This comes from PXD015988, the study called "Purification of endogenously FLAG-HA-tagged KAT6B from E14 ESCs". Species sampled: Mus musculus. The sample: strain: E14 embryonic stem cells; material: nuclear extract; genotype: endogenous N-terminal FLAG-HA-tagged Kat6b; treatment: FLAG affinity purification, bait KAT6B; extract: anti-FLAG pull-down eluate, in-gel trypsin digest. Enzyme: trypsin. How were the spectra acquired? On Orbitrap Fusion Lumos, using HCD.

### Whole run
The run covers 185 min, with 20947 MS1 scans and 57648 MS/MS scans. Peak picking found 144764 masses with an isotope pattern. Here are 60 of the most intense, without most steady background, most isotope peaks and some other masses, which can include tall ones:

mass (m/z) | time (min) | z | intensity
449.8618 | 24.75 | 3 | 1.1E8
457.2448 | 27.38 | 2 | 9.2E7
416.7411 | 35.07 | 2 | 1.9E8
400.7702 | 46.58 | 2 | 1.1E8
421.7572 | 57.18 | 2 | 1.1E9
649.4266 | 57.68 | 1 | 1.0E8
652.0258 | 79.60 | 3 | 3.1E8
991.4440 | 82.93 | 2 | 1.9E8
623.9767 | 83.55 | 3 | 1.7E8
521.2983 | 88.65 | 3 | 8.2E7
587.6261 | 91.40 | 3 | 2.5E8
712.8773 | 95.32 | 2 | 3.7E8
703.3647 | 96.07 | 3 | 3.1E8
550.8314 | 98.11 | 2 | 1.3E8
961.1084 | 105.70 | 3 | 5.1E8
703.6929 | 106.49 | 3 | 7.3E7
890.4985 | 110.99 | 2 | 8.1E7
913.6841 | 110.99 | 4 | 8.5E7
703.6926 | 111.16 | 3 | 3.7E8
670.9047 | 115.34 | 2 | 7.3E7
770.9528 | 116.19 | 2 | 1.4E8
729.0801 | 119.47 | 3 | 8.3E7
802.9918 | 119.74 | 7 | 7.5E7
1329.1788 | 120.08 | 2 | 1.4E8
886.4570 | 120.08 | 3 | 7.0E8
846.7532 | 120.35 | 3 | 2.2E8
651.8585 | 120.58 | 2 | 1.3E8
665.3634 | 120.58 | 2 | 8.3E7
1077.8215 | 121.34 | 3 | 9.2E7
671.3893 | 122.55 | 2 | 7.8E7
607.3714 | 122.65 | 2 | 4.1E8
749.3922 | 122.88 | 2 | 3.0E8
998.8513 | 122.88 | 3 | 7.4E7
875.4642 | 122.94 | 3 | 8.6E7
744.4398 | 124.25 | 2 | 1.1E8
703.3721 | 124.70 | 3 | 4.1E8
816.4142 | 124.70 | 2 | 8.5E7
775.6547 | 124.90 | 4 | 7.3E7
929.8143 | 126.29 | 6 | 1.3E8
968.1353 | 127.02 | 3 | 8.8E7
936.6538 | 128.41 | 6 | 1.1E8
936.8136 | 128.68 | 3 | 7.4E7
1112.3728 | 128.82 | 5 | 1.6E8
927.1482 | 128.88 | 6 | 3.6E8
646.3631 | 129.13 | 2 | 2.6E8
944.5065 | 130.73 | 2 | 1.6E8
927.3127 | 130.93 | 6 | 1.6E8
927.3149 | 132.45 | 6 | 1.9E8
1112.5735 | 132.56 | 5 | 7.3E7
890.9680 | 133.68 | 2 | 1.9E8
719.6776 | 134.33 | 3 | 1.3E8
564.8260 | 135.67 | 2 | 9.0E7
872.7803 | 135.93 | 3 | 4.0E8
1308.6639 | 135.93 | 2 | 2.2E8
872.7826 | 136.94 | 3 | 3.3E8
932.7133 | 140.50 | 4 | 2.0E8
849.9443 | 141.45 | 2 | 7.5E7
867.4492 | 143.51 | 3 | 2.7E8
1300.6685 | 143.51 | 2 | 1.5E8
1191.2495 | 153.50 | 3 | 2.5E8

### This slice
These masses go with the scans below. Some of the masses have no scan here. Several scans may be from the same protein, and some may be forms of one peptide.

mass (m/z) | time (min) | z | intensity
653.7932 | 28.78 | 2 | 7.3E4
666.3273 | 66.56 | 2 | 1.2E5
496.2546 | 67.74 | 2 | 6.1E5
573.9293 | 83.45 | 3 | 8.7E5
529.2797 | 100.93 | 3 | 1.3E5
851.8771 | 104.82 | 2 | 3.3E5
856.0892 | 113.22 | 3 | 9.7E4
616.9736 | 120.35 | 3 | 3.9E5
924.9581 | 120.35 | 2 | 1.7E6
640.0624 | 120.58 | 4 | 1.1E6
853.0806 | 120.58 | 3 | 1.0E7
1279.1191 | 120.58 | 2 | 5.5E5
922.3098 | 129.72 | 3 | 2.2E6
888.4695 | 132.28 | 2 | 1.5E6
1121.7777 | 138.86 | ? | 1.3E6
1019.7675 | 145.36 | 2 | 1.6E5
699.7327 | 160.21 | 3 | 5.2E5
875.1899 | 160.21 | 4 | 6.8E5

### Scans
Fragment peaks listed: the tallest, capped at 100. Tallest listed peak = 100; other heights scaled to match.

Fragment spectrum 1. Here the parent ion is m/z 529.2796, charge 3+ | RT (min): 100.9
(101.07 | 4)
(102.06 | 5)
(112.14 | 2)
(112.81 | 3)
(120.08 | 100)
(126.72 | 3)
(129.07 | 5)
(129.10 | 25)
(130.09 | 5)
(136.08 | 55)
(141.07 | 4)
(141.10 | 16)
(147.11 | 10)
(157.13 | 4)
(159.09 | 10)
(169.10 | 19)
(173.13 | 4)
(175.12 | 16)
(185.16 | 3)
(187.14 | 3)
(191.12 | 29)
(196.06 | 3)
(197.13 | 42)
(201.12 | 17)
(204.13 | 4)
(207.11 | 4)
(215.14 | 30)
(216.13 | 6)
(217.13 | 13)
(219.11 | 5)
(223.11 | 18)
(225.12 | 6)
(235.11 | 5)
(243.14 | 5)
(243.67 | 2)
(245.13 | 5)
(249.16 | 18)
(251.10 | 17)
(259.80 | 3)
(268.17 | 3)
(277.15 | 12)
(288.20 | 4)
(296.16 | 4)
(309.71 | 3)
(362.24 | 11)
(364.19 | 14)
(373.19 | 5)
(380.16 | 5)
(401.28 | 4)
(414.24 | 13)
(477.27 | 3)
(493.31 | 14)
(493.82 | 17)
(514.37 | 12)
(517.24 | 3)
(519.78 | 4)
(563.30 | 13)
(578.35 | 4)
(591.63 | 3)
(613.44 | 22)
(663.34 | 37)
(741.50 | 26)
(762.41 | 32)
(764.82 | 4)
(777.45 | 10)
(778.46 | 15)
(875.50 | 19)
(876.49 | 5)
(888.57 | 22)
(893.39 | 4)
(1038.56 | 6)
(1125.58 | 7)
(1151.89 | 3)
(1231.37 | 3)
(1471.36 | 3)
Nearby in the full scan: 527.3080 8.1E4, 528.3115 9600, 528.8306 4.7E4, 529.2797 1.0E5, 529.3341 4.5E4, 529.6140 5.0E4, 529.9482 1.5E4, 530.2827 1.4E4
Leading candidate: ELAFSYLVWDSKK (prob. 0.99)
Source protein: LINE-1 type transposase domain-containing protein 1 (L1td1, Q587J6)
Ions assigned: 102.06 -> a1+, 120.08 -> immonium F, 129.10 -> y1-H2O+, 130.09 -> y1-NH3+, 136.08 -> immonium Y, 147.11 -> y1+, 159.09 -> immonium W, 191.12 -> int(AF-CO), 207.11 -> int(FS-CO), 215.14 -> a2+, 216.13 -> int(SK), 219.11 -> int(AF), 223.11 -> int(SY-CO), 225.12 -> b2-H2O+, 235.11 -> int(FS), 243.14 -> b2+, 249.16 -> int(YL-CO), 251.10 -> int(SY), 277.15 -> int(YL), 296.16 -> b3-H2O+, 362.24 -> y3+, 364.19 -> int(SYL), 477.27 -> y4+, 517.24 -> int(WDSK), 519.78 -> y8++, 563.30 -> y9++, 663.34 -> y5+, 762.41 -> y6+, 875.50 -> y7+, 1038.56 -> y8+, 1125.58 -> y9+
Likely also present: APFQVILLR [z=2] - 169.10 -> b2+, 175.12 -> y1+, 288.20 -> y2+, 401.28 -> y3+, 514.37 -> y4+, 613.44 -> y5+, 741.50 -> y6+, 888.57 -> y7+

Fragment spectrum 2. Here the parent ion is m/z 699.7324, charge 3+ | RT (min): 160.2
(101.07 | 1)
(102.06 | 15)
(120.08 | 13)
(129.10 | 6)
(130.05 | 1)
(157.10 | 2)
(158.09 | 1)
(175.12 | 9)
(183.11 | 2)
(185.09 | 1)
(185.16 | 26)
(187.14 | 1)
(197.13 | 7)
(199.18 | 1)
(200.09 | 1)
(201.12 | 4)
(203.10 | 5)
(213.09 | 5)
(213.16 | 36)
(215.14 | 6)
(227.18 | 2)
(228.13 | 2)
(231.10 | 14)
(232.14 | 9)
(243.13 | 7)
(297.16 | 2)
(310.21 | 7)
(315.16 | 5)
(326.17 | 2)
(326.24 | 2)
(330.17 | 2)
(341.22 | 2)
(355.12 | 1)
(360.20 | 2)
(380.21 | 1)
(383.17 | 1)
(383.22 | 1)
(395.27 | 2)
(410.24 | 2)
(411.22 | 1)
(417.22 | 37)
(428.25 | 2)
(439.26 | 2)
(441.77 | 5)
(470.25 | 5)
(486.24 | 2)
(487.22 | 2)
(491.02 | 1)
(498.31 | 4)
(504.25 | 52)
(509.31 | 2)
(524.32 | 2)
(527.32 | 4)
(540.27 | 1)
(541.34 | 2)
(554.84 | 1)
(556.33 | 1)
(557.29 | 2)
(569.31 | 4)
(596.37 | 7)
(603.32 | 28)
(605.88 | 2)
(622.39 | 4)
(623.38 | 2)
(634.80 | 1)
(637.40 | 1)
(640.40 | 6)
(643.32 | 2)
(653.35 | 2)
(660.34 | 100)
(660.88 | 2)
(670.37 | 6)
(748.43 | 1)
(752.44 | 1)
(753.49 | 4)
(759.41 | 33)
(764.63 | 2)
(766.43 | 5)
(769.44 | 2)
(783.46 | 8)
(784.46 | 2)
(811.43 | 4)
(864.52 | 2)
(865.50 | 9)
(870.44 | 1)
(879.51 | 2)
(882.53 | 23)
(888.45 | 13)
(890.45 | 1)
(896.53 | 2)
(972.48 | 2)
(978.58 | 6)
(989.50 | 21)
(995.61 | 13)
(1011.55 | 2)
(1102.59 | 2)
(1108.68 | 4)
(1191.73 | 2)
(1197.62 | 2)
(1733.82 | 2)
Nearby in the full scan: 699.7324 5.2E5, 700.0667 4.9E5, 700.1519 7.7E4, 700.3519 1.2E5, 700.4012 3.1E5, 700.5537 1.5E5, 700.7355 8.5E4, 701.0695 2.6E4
Leading candidate: VLINSLLELLTEVGVSGQGR (prob. 0.99)
Source protein: Protein unc-45 homolog A (Unc45a, Q99KD5)
Ions assigned: 101.07 -> immonium Q, 102.06 -> immonium E, 129.10 -> int(VG-CO), 157.10 -> int(VG), 158.09 -> y1-NH3+, 175.12 -> y1+, 183.11 -> int(SL-H2O), 185.16 -> a2+, 187.14 -> int(LT-CO), 197.13 -> int(LT-H2O), 199.18 -> int(LI-CO), 201.12 -> int(SL), 203.10 -> int(TE-CO), 213.09 -> int(TE-H2O), 213.16 -> b2+, 215.14 -> int(LT), 227.18 -> int(LI), 228.13 -> int(IN), 231.10 -> int(TE), 232.14 -> y2+, 243.13 -> int(LE), 297.16 -> int(INS-H2O), 315.16 -> int(INS), 326.24 -> b3+, 330.17 -> int(TEV), 341.22 -> int(LIN), 360.20 -> y3+, 380.21 -> y8++, 417.22 -> y4+, 428.25 -> int(LINS), 486.24 -> y5-H2O+, 504.25 -> y5+, 509.31 -> b5-H2O+, 527.32 -> b5+, 603.32 -> y6+, 622.39 -> b6-H2O+, 623.38 -> b6-NH3+, 640.40 -> b6+, 643.32 -> y7-NH3+, 660.34 -> y7+, 753.49 -> b7+, 759.41 -> y8+, 864.52 -> b8-H2O+, 865.50 -> b8-NH3+, 870.44 -> y9-H2O+, 882.53 -> b8+, 888.45 -> y9+, 972.48 -> y10-NH3+, 978.58 -> b9-NH3+, 989.50 -> y10+, 995.61 -> b9+, 1102.59 -> y11+, 1191.73 -> b11-H2O+

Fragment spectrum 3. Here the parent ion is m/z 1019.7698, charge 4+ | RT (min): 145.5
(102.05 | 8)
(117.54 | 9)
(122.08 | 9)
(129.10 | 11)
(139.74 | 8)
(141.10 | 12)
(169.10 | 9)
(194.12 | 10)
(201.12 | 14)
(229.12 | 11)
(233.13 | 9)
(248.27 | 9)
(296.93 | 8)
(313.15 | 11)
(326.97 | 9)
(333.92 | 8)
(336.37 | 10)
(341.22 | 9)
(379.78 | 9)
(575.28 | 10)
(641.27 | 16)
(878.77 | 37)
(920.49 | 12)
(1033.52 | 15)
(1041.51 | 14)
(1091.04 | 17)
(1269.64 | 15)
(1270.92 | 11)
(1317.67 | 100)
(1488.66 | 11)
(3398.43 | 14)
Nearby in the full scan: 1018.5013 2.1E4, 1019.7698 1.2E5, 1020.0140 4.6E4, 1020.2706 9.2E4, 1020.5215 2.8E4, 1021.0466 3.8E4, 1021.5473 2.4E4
Leading candidate: EVSEDVITDIAGVIPAATIDGIFTAC[+57.0215]HSGSFDKLEAVVK with an M+1 precursor (prob. 0.60)
Source protein: Replication factor C subunit 4 (Rfc4, Q99J62), if the peptide is right
Ions assigned: 102.05 -> a1+, 129.10 -> y1-H2O+, 141.10 -> int(PA-CO), 169.10 -> int(PA), 201.12 -> a2+, 229.12 -> b2+, 341.22 -> int(IAGV), 641.27 -> b6-H2O+, 878.77 -> y25+++, 1033.52 -> y19++, 1091.04 -> y20++, 1317.67 -> y25++

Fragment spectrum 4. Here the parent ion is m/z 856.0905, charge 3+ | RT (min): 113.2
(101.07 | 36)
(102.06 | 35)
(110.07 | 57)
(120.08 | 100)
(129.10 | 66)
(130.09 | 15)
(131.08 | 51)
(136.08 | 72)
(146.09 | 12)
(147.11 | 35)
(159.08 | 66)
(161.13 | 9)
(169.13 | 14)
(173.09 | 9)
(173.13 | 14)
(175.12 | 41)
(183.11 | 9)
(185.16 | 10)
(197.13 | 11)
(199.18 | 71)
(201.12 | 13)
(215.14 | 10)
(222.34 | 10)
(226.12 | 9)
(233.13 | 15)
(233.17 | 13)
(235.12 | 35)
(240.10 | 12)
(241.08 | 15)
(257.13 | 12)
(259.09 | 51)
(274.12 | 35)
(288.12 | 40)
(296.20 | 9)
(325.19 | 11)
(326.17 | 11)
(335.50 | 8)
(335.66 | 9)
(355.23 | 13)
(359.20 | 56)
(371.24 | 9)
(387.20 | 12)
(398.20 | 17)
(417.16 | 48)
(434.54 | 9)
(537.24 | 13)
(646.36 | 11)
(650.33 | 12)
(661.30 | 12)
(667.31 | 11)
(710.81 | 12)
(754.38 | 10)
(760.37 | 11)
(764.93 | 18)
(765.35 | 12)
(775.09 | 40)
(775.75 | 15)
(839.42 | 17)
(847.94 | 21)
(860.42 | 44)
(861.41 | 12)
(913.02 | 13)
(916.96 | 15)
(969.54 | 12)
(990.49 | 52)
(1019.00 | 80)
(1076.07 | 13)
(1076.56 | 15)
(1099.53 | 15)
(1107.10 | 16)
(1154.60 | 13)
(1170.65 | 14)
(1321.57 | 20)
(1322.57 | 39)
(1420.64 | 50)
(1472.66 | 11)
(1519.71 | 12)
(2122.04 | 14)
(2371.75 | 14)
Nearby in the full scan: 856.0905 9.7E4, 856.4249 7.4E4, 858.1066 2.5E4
Leading candidate: SAEEIGFISLVVDSESEEEVNRK (prob. 0.99)
Source protein: LINE-1 type transposase domain-containing protein 1 (L1td1, Q587J6)
Ions assigned: 102.06 -> immonium E, 120.08 -> immonium F, 129.10 -> y1-H2O+, 130.09 -> y1-NH3+, 131.08 -> a2+, 147.11 -> y1+, 159.08 -> b2+, 288.12 -> b3+, 417.16 -> b4+, 661.30 -> y11++, 760.37 -> y13++, 860.42 -> y15++, 916.96 -> y16++, 990.49 -> y8+, 1019.00 -> y18++, 1321.57 -> y11+, 1420.64 -> y12+, 1519.71 -> y13+

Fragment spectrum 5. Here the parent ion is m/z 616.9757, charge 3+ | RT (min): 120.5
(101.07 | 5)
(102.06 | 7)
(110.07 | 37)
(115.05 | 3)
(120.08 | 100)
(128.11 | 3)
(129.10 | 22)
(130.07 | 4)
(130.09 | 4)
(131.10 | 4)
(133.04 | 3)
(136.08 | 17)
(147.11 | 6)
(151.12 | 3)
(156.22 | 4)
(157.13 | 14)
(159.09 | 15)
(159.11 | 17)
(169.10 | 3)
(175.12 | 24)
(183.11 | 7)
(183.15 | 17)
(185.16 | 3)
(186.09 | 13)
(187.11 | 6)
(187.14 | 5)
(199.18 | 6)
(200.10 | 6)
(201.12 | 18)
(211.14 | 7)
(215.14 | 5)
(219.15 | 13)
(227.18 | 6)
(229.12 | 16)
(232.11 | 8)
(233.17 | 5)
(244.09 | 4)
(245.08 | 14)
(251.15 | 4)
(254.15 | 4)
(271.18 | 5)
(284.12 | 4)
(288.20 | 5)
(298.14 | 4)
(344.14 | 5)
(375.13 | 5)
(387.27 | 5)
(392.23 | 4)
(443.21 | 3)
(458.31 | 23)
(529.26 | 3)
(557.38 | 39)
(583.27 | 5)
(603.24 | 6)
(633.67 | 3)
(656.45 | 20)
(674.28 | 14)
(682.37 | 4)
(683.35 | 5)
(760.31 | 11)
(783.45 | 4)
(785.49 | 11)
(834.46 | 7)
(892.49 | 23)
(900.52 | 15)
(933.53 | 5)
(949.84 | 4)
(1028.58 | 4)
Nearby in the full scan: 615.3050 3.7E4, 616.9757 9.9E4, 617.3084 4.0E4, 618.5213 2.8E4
Leading candidate: C[+57.0215]VDEVAFQDEVVAVLR (prob. 0.99)
Source protein: Replication factor C subunit 4 (Rfc4, Q99J62)
Ions assigned: 101.07 -> immonium Q, 102.06 -> immonium E, 120.08 -> immonium F, 133.04 -> a1+, 175.12 -> y1+, 201.12 -> int(EV-CO), 229.12 -> int(EV), 232.11 -> a2+, 244.09 -> int(QD), 245.08 -> int(DE), 271.18 -> y2-NH3+, 288.20 -> y2+, 375.13 -> b3+, 387.27 -> y3+, 458.31 -> y4+, 557.38 -> y5+, 603.24 -> b5+, 656.45 -> y6+, 674.28 -> b6+, 785.49 -> y7+, 900.52 -> y8+, 1028.58 -> y9+

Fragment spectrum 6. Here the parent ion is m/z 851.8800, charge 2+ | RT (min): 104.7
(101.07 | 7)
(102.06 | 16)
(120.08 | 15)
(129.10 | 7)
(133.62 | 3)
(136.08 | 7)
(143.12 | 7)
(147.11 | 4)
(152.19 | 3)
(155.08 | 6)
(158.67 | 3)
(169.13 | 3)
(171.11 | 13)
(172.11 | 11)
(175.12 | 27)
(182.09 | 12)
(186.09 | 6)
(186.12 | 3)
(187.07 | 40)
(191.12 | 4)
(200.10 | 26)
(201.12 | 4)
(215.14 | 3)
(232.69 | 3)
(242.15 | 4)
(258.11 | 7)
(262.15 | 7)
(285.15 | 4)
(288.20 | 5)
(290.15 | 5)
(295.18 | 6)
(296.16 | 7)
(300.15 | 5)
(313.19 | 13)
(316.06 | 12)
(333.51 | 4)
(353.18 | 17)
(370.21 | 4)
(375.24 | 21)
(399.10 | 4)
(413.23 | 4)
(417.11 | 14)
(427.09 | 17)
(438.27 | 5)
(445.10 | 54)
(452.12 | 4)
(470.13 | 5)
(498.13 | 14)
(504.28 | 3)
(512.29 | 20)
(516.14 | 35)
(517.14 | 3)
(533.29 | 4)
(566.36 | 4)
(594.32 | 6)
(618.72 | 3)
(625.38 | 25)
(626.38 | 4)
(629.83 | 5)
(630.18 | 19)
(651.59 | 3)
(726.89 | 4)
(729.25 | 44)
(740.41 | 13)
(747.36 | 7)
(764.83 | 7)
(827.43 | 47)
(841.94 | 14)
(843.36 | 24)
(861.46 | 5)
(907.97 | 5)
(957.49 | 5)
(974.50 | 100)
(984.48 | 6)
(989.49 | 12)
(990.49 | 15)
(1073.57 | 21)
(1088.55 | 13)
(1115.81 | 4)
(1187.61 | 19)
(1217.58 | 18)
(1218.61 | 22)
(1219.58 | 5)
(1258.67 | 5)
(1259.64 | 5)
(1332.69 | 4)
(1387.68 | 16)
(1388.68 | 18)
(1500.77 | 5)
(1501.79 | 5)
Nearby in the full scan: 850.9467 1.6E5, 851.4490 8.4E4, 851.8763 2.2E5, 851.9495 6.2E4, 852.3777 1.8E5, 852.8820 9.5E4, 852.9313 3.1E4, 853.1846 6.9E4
Leading candidate: C[+39.9949]DGEANVFSDLHSLR (prob. 0.70)
Source protein: LINE-1 type transposase domain-containing protein 1 (L1td1, Q587J6), if the peptide is right
Ions assigned: 102.06 -> immonium E, 120.08 -> immonium F, 175.12 -> y1+, 186.09 -> int(AN), 187.07 -> int(GE), 201.12 -> int(SL), 258.11 -> int(GEA), 285.15 -> int(ANV), 288.20 -> y2+, 316.06 -> b3+, 375.24 -> y3+, 417.11 -> a4+, 427.09 -> b4-H2O+, 445.10 -> b4+, 498.13 -> b5-H2O+, 512.29 -> y4+, 516.14 -> b5+, 594.32 -> y10++, 625.38 -> y5+, 629.83 -> y11++, 630.18 -> b6+, 729.25 -> b7+, 740.41 -> y6+, 764.83 -> b14++, 827.43 -> y7+, 843.36 -> prec-NH3++, 957.49 -> y8-NH3+, 974.50 -> y8+, 1073.57 -> y9+, 1187.61 -> y10+, 1258.67 -> y11+, 1387.68 -> y12+, 1388.68 -> y12+ isotope

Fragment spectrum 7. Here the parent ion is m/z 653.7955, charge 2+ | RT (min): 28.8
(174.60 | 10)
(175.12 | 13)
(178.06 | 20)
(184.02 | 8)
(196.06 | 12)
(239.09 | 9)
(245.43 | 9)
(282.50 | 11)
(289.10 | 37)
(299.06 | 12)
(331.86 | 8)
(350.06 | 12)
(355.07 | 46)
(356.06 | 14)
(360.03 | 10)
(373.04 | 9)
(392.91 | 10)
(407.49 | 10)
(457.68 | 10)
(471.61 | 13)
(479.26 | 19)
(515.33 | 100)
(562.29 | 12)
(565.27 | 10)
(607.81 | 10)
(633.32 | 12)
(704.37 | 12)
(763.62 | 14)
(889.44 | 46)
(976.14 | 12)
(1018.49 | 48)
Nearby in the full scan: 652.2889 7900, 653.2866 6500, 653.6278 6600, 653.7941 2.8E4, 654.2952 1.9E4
Leading candidate: C[+57.0215]QEGGAAAASTQR (prob. 0.99)
Source protein: LINE-1 type transposase domain-containing protein 1 (L1td1, Q587J6)
Ions assigned: 175.12 -> y1+, 289.10 -> b2+, 562.29 -> y5+, 565.27 -> y12-NH3++, 633.32 -> y6+, 704.37 -> y7+, 889.44 -> y10+, 1018.49 -> y11+

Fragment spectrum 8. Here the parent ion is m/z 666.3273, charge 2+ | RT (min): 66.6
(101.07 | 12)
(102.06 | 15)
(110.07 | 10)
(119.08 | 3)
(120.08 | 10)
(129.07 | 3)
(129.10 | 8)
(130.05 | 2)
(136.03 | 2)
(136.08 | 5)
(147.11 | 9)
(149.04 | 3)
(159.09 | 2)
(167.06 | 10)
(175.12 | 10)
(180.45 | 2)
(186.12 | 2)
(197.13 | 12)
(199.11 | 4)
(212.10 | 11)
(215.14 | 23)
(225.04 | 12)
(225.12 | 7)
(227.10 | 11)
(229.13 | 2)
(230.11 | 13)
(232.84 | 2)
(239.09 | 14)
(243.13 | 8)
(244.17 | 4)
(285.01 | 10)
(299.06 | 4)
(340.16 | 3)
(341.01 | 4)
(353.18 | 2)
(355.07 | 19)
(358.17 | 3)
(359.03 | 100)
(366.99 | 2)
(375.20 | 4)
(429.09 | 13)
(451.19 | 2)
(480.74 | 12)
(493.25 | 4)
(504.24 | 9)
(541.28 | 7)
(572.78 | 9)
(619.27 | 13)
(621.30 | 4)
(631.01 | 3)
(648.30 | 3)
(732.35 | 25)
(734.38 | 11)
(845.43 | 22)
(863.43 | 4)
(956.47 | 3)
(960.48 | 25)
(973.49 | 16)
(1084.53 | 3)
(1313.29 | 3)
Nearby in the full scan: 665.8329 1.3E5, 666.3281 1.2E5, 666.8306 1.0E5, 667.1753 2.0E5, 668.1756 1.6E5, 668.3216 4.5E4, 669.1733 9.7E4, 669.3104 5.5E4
Leading candidate: ELEPELQC[+57.0215]SVK (prob. 0.99)
Source protein: LINE-1 type transposase domain-containing protein 1 (L1td1, Q587J6)
Ions assigned: 101.07 -> immonium Q, 102.06 -> a1+, 129.10 -> y1-H2O+, 147.11 -> y1+, 215.14 -> a2+, 225.12 -> b2-H2O+, 243.13 -> b2+, 480.74 -> y8++, 493.25 -> y4+, 621.30 -> y5+, 734.38 -> y6+, 845.43 -> y7-H2O+, 863.43 -> y7+, 960.48 -> y8+

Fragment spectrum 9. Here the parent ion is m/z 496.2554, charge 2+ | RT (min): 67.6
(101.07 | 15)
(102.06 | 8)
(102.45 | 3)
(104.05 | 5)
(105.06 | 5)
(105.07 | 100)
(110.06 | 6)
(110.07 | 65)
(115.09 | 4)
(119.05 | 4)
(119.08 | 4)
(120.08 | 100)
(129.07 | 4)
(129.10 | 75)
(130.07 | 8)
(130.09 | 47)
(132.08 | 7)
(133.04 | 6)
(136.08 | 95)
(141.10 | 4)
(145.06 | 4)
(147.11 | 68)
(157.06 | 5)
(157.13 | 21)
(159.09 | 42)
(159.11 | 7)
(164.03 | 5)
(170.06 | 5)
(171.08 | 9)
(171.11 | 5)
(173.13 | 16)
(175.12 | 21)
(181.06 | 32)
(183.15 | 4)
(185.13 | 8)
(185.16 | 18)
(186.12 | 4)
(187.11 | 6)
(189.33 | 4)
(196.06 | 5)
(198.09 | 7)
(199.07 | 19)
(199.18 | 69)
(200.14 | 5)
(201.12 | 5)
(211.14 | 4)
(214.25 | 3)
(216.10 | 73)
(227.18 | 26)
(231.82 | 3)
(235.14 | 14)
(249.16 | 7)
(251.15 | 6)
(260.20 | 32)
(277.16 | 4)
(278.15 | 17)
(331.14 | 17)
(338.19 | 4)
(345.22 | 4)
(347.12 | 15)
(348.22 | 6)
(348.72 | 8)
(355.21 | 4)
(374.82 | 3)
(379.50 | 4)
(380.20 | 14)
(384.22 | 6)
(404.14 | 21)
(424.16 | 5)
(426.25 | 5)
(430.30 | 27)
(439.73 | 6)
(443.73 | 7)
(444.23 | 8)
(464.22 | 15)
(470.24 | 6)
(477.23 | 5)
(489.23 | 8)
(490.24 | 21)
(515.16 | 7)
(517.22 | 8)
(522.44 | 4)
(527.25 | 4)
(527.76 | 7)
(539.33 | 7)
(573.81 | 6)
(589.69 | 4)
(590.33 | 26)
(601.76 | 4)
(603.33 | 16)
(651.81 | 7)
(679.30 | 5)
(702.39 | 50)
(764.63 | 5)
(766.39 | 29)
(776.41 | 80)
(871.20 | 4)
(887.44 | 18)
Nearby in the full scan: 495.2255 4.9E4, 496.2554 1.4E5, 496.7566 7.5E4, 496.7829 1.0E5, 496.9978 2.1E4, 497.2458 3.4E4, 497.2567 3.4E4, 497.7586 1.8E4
Leading candidate: SQWC[+57.0215]GIIK (prob. 0.98)
Source protein: LINE-1 type transposase domain-containing protein 1 (L1td1, Q587J6)
Ions assigned: 101.07 -> immonium Q, 129.10 -> y1-H2O+, 130.09 -> y1-NH3+, 133.04 -> immonium C(cam), 147.11 -> y1+, 159.09 -> immonium W, 198.09 -> b2-H2O+, 199.07 -> b2-NH3+, 216.10 -> b2+, 260.20 -> y2+, 331.14 -> int(C[+57.0215]GI), 380.20 -> y6-NH3++, 404.14 -> int(WC[+57.0215]G), 430.30 -> y4+, 444.23 -> y7-NH3++, 517.22 -> int(WC[+57.0215]GI), 590.33 -> y5+, 776.41 -> y6+, 887.44 -> y7-NH3+

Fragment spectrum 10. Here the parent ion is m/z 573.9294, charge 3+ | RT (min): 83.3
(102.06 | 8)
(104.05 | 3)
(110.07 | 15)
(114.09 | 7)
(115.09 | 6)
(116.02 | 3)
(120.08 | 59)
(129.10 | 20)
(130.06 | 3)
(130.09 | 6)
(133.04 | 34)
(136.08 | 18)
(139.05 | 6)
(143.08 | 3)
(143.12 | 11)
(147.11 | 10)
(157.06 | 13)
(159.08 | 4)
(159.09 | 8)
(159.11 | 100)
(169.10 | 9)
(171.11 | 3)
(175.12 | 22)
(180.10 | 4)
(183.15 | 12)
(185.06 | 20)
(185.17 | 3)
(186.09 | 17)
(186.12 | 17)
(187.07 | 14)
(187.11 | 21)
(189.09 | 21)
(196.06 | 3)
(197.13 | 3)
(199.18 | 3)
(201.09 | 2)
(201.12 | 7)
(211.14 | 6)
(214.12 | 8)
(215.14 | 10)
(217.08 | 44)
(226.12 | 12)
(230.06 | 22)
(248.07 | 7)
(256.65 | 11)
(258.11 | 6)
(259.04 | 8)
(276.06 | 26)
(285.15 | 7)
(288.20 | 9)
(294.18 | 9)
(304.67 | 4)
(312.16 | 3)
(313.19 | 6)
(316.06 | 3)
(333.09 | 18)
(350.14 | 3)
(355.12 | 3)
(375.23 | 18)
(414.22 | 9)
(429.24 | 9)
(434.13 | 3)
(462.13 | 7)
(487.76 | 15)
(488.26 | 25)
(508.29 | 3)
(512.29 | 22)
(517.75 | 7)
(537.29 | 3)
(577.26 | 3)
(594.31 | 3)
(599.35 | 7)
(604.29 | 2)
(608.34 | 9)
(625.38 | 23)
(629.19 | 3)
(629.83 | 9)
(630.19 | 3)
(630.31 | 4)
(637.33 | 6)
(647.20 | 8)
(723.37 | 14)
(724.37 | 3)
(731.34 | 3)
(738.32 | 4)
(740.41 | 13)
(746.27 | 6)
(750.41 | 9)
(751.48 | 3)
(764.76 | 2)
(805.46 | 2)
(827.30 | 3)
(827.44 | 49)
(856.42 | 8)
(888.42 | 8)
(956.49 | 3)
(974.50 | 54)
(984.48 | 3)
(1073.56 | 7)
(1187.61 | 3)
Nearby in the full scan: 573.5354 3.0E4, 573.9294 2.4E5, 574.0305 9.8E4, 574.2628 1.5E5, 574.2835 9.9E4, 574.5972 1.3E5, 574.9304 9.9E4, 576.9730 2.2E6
Leading candidate: C[+57.0215]DGEANVFSDLHSLR (prob. 0.99)
Source protein: LINE-1 type transposase domain-containing protein 1 (L1td1, Q587J6)
Ions assigned: 102.06 -> immonium E, 110.07 -> immonium H, 120.08 -> immonium F, 133.04 -> a1+, 159.08 -> int(GE-CO), 175.12 -> y1+, 186.09 -> int(AN), 186.12 -> int(NV-CO), 187.07 -> int(GE), 201.09 -> int(EA), 201.12 -> int(SL), 214.12 -> int(NV), 248.07 -> a2+, 256.65 -> y4++, 258.11 -> int(GEA), 276.06 -> b2+, 285.15 -> int(ANV), 288.20 -> y2+, 313.19 -> y5++, 333.09 -> b3+, 350.14 -> int(FSD), 375.23 -> y3+, 414.22 -> y7++, 434.13 -> a4+, 462.13 -> b4+, 487.76 -> y8++, 512.29 -> y4+, 537.29 -> y9++, 594.31 -> y10++, 625.38 -> y5+, 629.19 -> b6-H2O+, 629.83 -> y11++, 647.20 -> b6+, 723.37 -> y6-NH3+, 740.41 -> y6+, 746.27 -> b7+, 827.44 -> y7+, 956.49 -> y8-H2O+, 974.50 -> y8+, 1073.56 -> y9+, 1187.61 -> y10+

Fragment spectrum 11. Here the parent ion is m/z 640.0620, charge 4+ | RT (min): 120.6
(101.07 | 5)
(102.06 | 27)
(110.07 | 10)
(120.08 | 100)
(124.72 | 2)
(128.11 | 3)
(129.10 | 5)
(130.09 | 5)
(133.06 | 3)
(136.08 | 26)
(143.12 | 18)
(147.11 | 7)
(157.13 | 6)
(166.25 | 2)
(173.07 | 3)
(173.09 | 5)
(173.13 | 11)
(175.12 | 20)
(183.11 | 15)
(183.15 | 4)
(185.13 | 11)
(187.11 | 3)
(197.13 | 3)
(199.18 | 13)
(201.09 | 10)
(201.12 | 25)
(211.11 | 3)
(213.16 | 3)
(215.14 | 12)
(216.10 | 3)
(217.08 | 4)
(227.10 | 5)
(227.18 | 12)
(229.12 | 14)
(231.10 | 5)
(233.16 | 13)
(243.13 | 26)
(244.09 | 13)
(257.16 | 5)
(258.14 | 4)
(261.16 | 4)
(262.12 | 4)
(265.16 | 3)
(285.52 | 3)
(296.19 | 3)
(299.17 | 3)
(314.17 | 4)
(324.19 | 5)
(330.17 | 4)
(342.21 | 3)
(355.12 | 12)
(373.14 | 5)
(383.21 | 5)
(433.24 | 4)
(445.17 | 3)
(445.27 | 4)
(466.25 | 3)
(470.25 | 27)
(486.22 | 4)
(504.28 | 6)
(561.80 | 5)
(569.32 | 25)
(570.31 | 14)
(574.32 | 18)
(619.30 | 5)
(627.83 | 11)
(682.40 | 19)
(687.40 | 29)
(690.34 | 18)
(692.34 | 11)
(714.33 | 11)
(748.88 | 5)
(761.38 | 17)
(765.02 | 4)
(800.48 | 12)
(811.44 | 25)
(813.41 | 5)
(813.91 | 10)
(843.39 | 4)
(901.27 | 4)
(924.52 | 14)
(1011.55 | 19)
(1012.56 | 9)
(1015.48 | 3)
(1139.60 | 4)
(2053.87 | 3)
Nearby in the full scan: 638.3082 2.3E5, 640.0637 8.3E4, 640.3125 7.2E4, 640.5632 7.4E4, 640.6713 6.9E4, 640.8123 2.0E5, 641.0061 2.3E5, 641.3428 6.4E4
Leading candidate: EVIEENFAELEDQSLEIVSAHR (prob. 0.99)
Source protein: LINE-1 type transposase domain-containing protein 1 (L1td1, Q587J6)
Ions assigned: 101.07 -> immonium Q, 102.06 -> a1+, 110.07 -> immonium H, 120.08 -> immonium F, 173.09 -> int(AE-CO), 175.12 -> y1+, 187.11 -> int(VS), 201.09 -> int(AE), 201.12 -> a2+, 211.11 -> b2-H2O+, 213.16 -> int(VI), 215.14 -> int(IE-CO), 216.10 -> int(QS), 229.12 -> b2+, 243.13 -> int(IE), 244.09 -> int(EN), 258.14 -> int(VSA), 262.12 -> int(NF), 314.17 -> int(AEL), 324.19 -> b3-H2O+, 330.17 -> int(SLE), 355.12 -> int(EEN-H2O), 373.14 -> int(EEN), 383.21 -> y3+, 470.25 -> y4+, 486.22 -> int(IEEN), 561.80 -> y10-NH3++, 569.32 -> y5+, 570.31 -> y10++, 627.83 -> y11++, 682.40 -> y6+, 692.34 -> y12++, 714.33 -> b6+, 811.44 -> y7+, 813.41 -> y14++, 843.39 -> b7-H2O+, 1011.55 -> y9+

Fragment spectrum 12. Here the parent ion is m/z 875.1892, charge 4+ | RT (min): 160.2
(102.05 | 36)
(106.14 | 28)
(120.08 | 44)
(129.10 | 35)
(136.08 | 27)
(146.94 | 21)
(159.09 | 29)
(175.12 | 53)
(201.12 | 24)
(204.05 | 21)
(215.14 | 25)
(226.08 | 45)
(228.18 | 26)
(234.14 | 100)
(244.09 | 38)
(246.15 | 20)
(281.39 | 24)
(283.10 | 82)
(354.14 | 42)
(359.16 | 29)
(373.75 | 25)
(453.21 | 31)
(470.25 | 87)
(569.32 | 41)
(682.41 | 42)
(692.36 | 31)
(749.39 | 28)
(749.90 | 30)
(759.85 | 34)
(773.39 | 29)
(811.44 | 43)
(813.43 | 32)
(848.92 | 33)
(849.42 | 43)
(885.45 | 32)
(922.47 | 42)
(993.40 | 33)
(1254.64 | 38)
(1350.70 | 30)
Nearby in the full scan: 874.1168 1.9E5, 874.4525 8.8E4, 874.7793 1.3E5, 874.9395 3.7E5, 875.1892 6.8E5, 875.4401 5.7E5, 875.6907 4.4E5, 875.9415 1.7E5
Leading candidate: ENGAVDIIKEVIEENFAELEDQSLEIVSAHR with an M+1 precursor (prob. 0.80); alternatively ENGAVDIIKEVIEEN[+0.9840]FAELEDQSLEIVSAHR (prob. 0.10)
Source protein: LINE-1 type transposase domain-containing protein 1 (L1td1, Q587J6)
Ions assigned under the best match: 102.05 -> a1+, 120.08 -> immonium F, 175.12 -> y1+, 201.12 -> int(SL), 226.08 -> b2-H2O+, 244.09 -> b2+, 283.10 -> b3-H2O+, 354.14 -> b4-H2O+, 453.21 -> b5-H2O+, 470.25 -> y4+, 569.32 -> y5+, 682.41 -> y6+, 692.36 -> y12++, 811.44 -> y7+, 813.43 -> y14++, 848.92 -> y15++, 849.42 -> y15++ isotope, 922.47 -> y16++, 1254.64 -> y11+

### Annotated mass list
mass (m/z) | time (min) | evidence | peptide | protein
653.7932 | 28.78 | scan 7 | C[+57.0215]QEGGAAAASTQR | L1td1
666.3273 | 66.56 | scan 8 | ELEPELQC[+57.0215]SVK | L1td1
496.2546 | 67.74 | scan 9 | SQWC[+57.0215]GIIK | L1td1
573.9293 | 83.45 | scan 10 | C[+57.0215]DGEANVFSDLHSLR | L1td1
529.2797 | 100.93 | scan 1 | ELAFSYLVWDSKK | L1td1
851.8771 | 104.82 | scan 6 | C[+39.9949]DGEANVFSDLHSLR (uncertain) | L1td1, if the peptide is right
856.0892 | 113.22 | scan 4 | SAEEIGFISLVVDSESEEEVNRK | L1td1
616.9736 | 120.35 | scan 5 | C[+57.0215]VDEVAFQDEVVAVLR | Rfc4
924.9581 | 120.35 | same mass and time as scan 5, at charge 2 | C[+57.0215]VDEVAFQDEVVAVLR | Rfc4
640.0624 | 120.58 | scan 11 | EVIEENFAELEDQSLEIVSAHR | L1td1
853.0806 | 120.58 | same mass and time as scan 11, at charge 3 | EVIEENFAELEDQSLEIVSAHR | L1td1
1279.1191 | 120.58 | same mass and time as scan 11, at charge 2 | EVIEENFAELEDQSLEIVSAHR | L1td1
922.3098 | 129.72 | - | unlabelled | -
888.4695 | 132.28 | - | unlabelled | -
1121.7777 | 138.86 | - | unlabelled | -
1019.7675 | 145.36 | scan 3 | EVSEDVITDIAGVIPAATIDGIFTAC[+57.0215]HSGSFDKLEAVVK with an M+1 precursor (uncertain) | Rfc4, if the peptide is right
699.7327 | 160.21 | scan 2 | VLINSLLELLTEVGVSGQGR | Unc45a
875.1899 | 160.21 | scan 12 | ENGAVDIIKEVIEENFAELEDQSLEIVSAHR with an M+1 precursor (uncertain) | L1td1

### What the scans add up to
- Scans 1, 4, 7, 8, 9, 10, 11 and 12: 8 peptides of LINE-1 type transposase domain-containing protein 1 (L1td1, Q587J6). These scans cover residues 231-241, 246-260, 394-416, 432-444, 450-462, 633-663 and 723-730 of its 782 residues. Scan 6 may belong here too.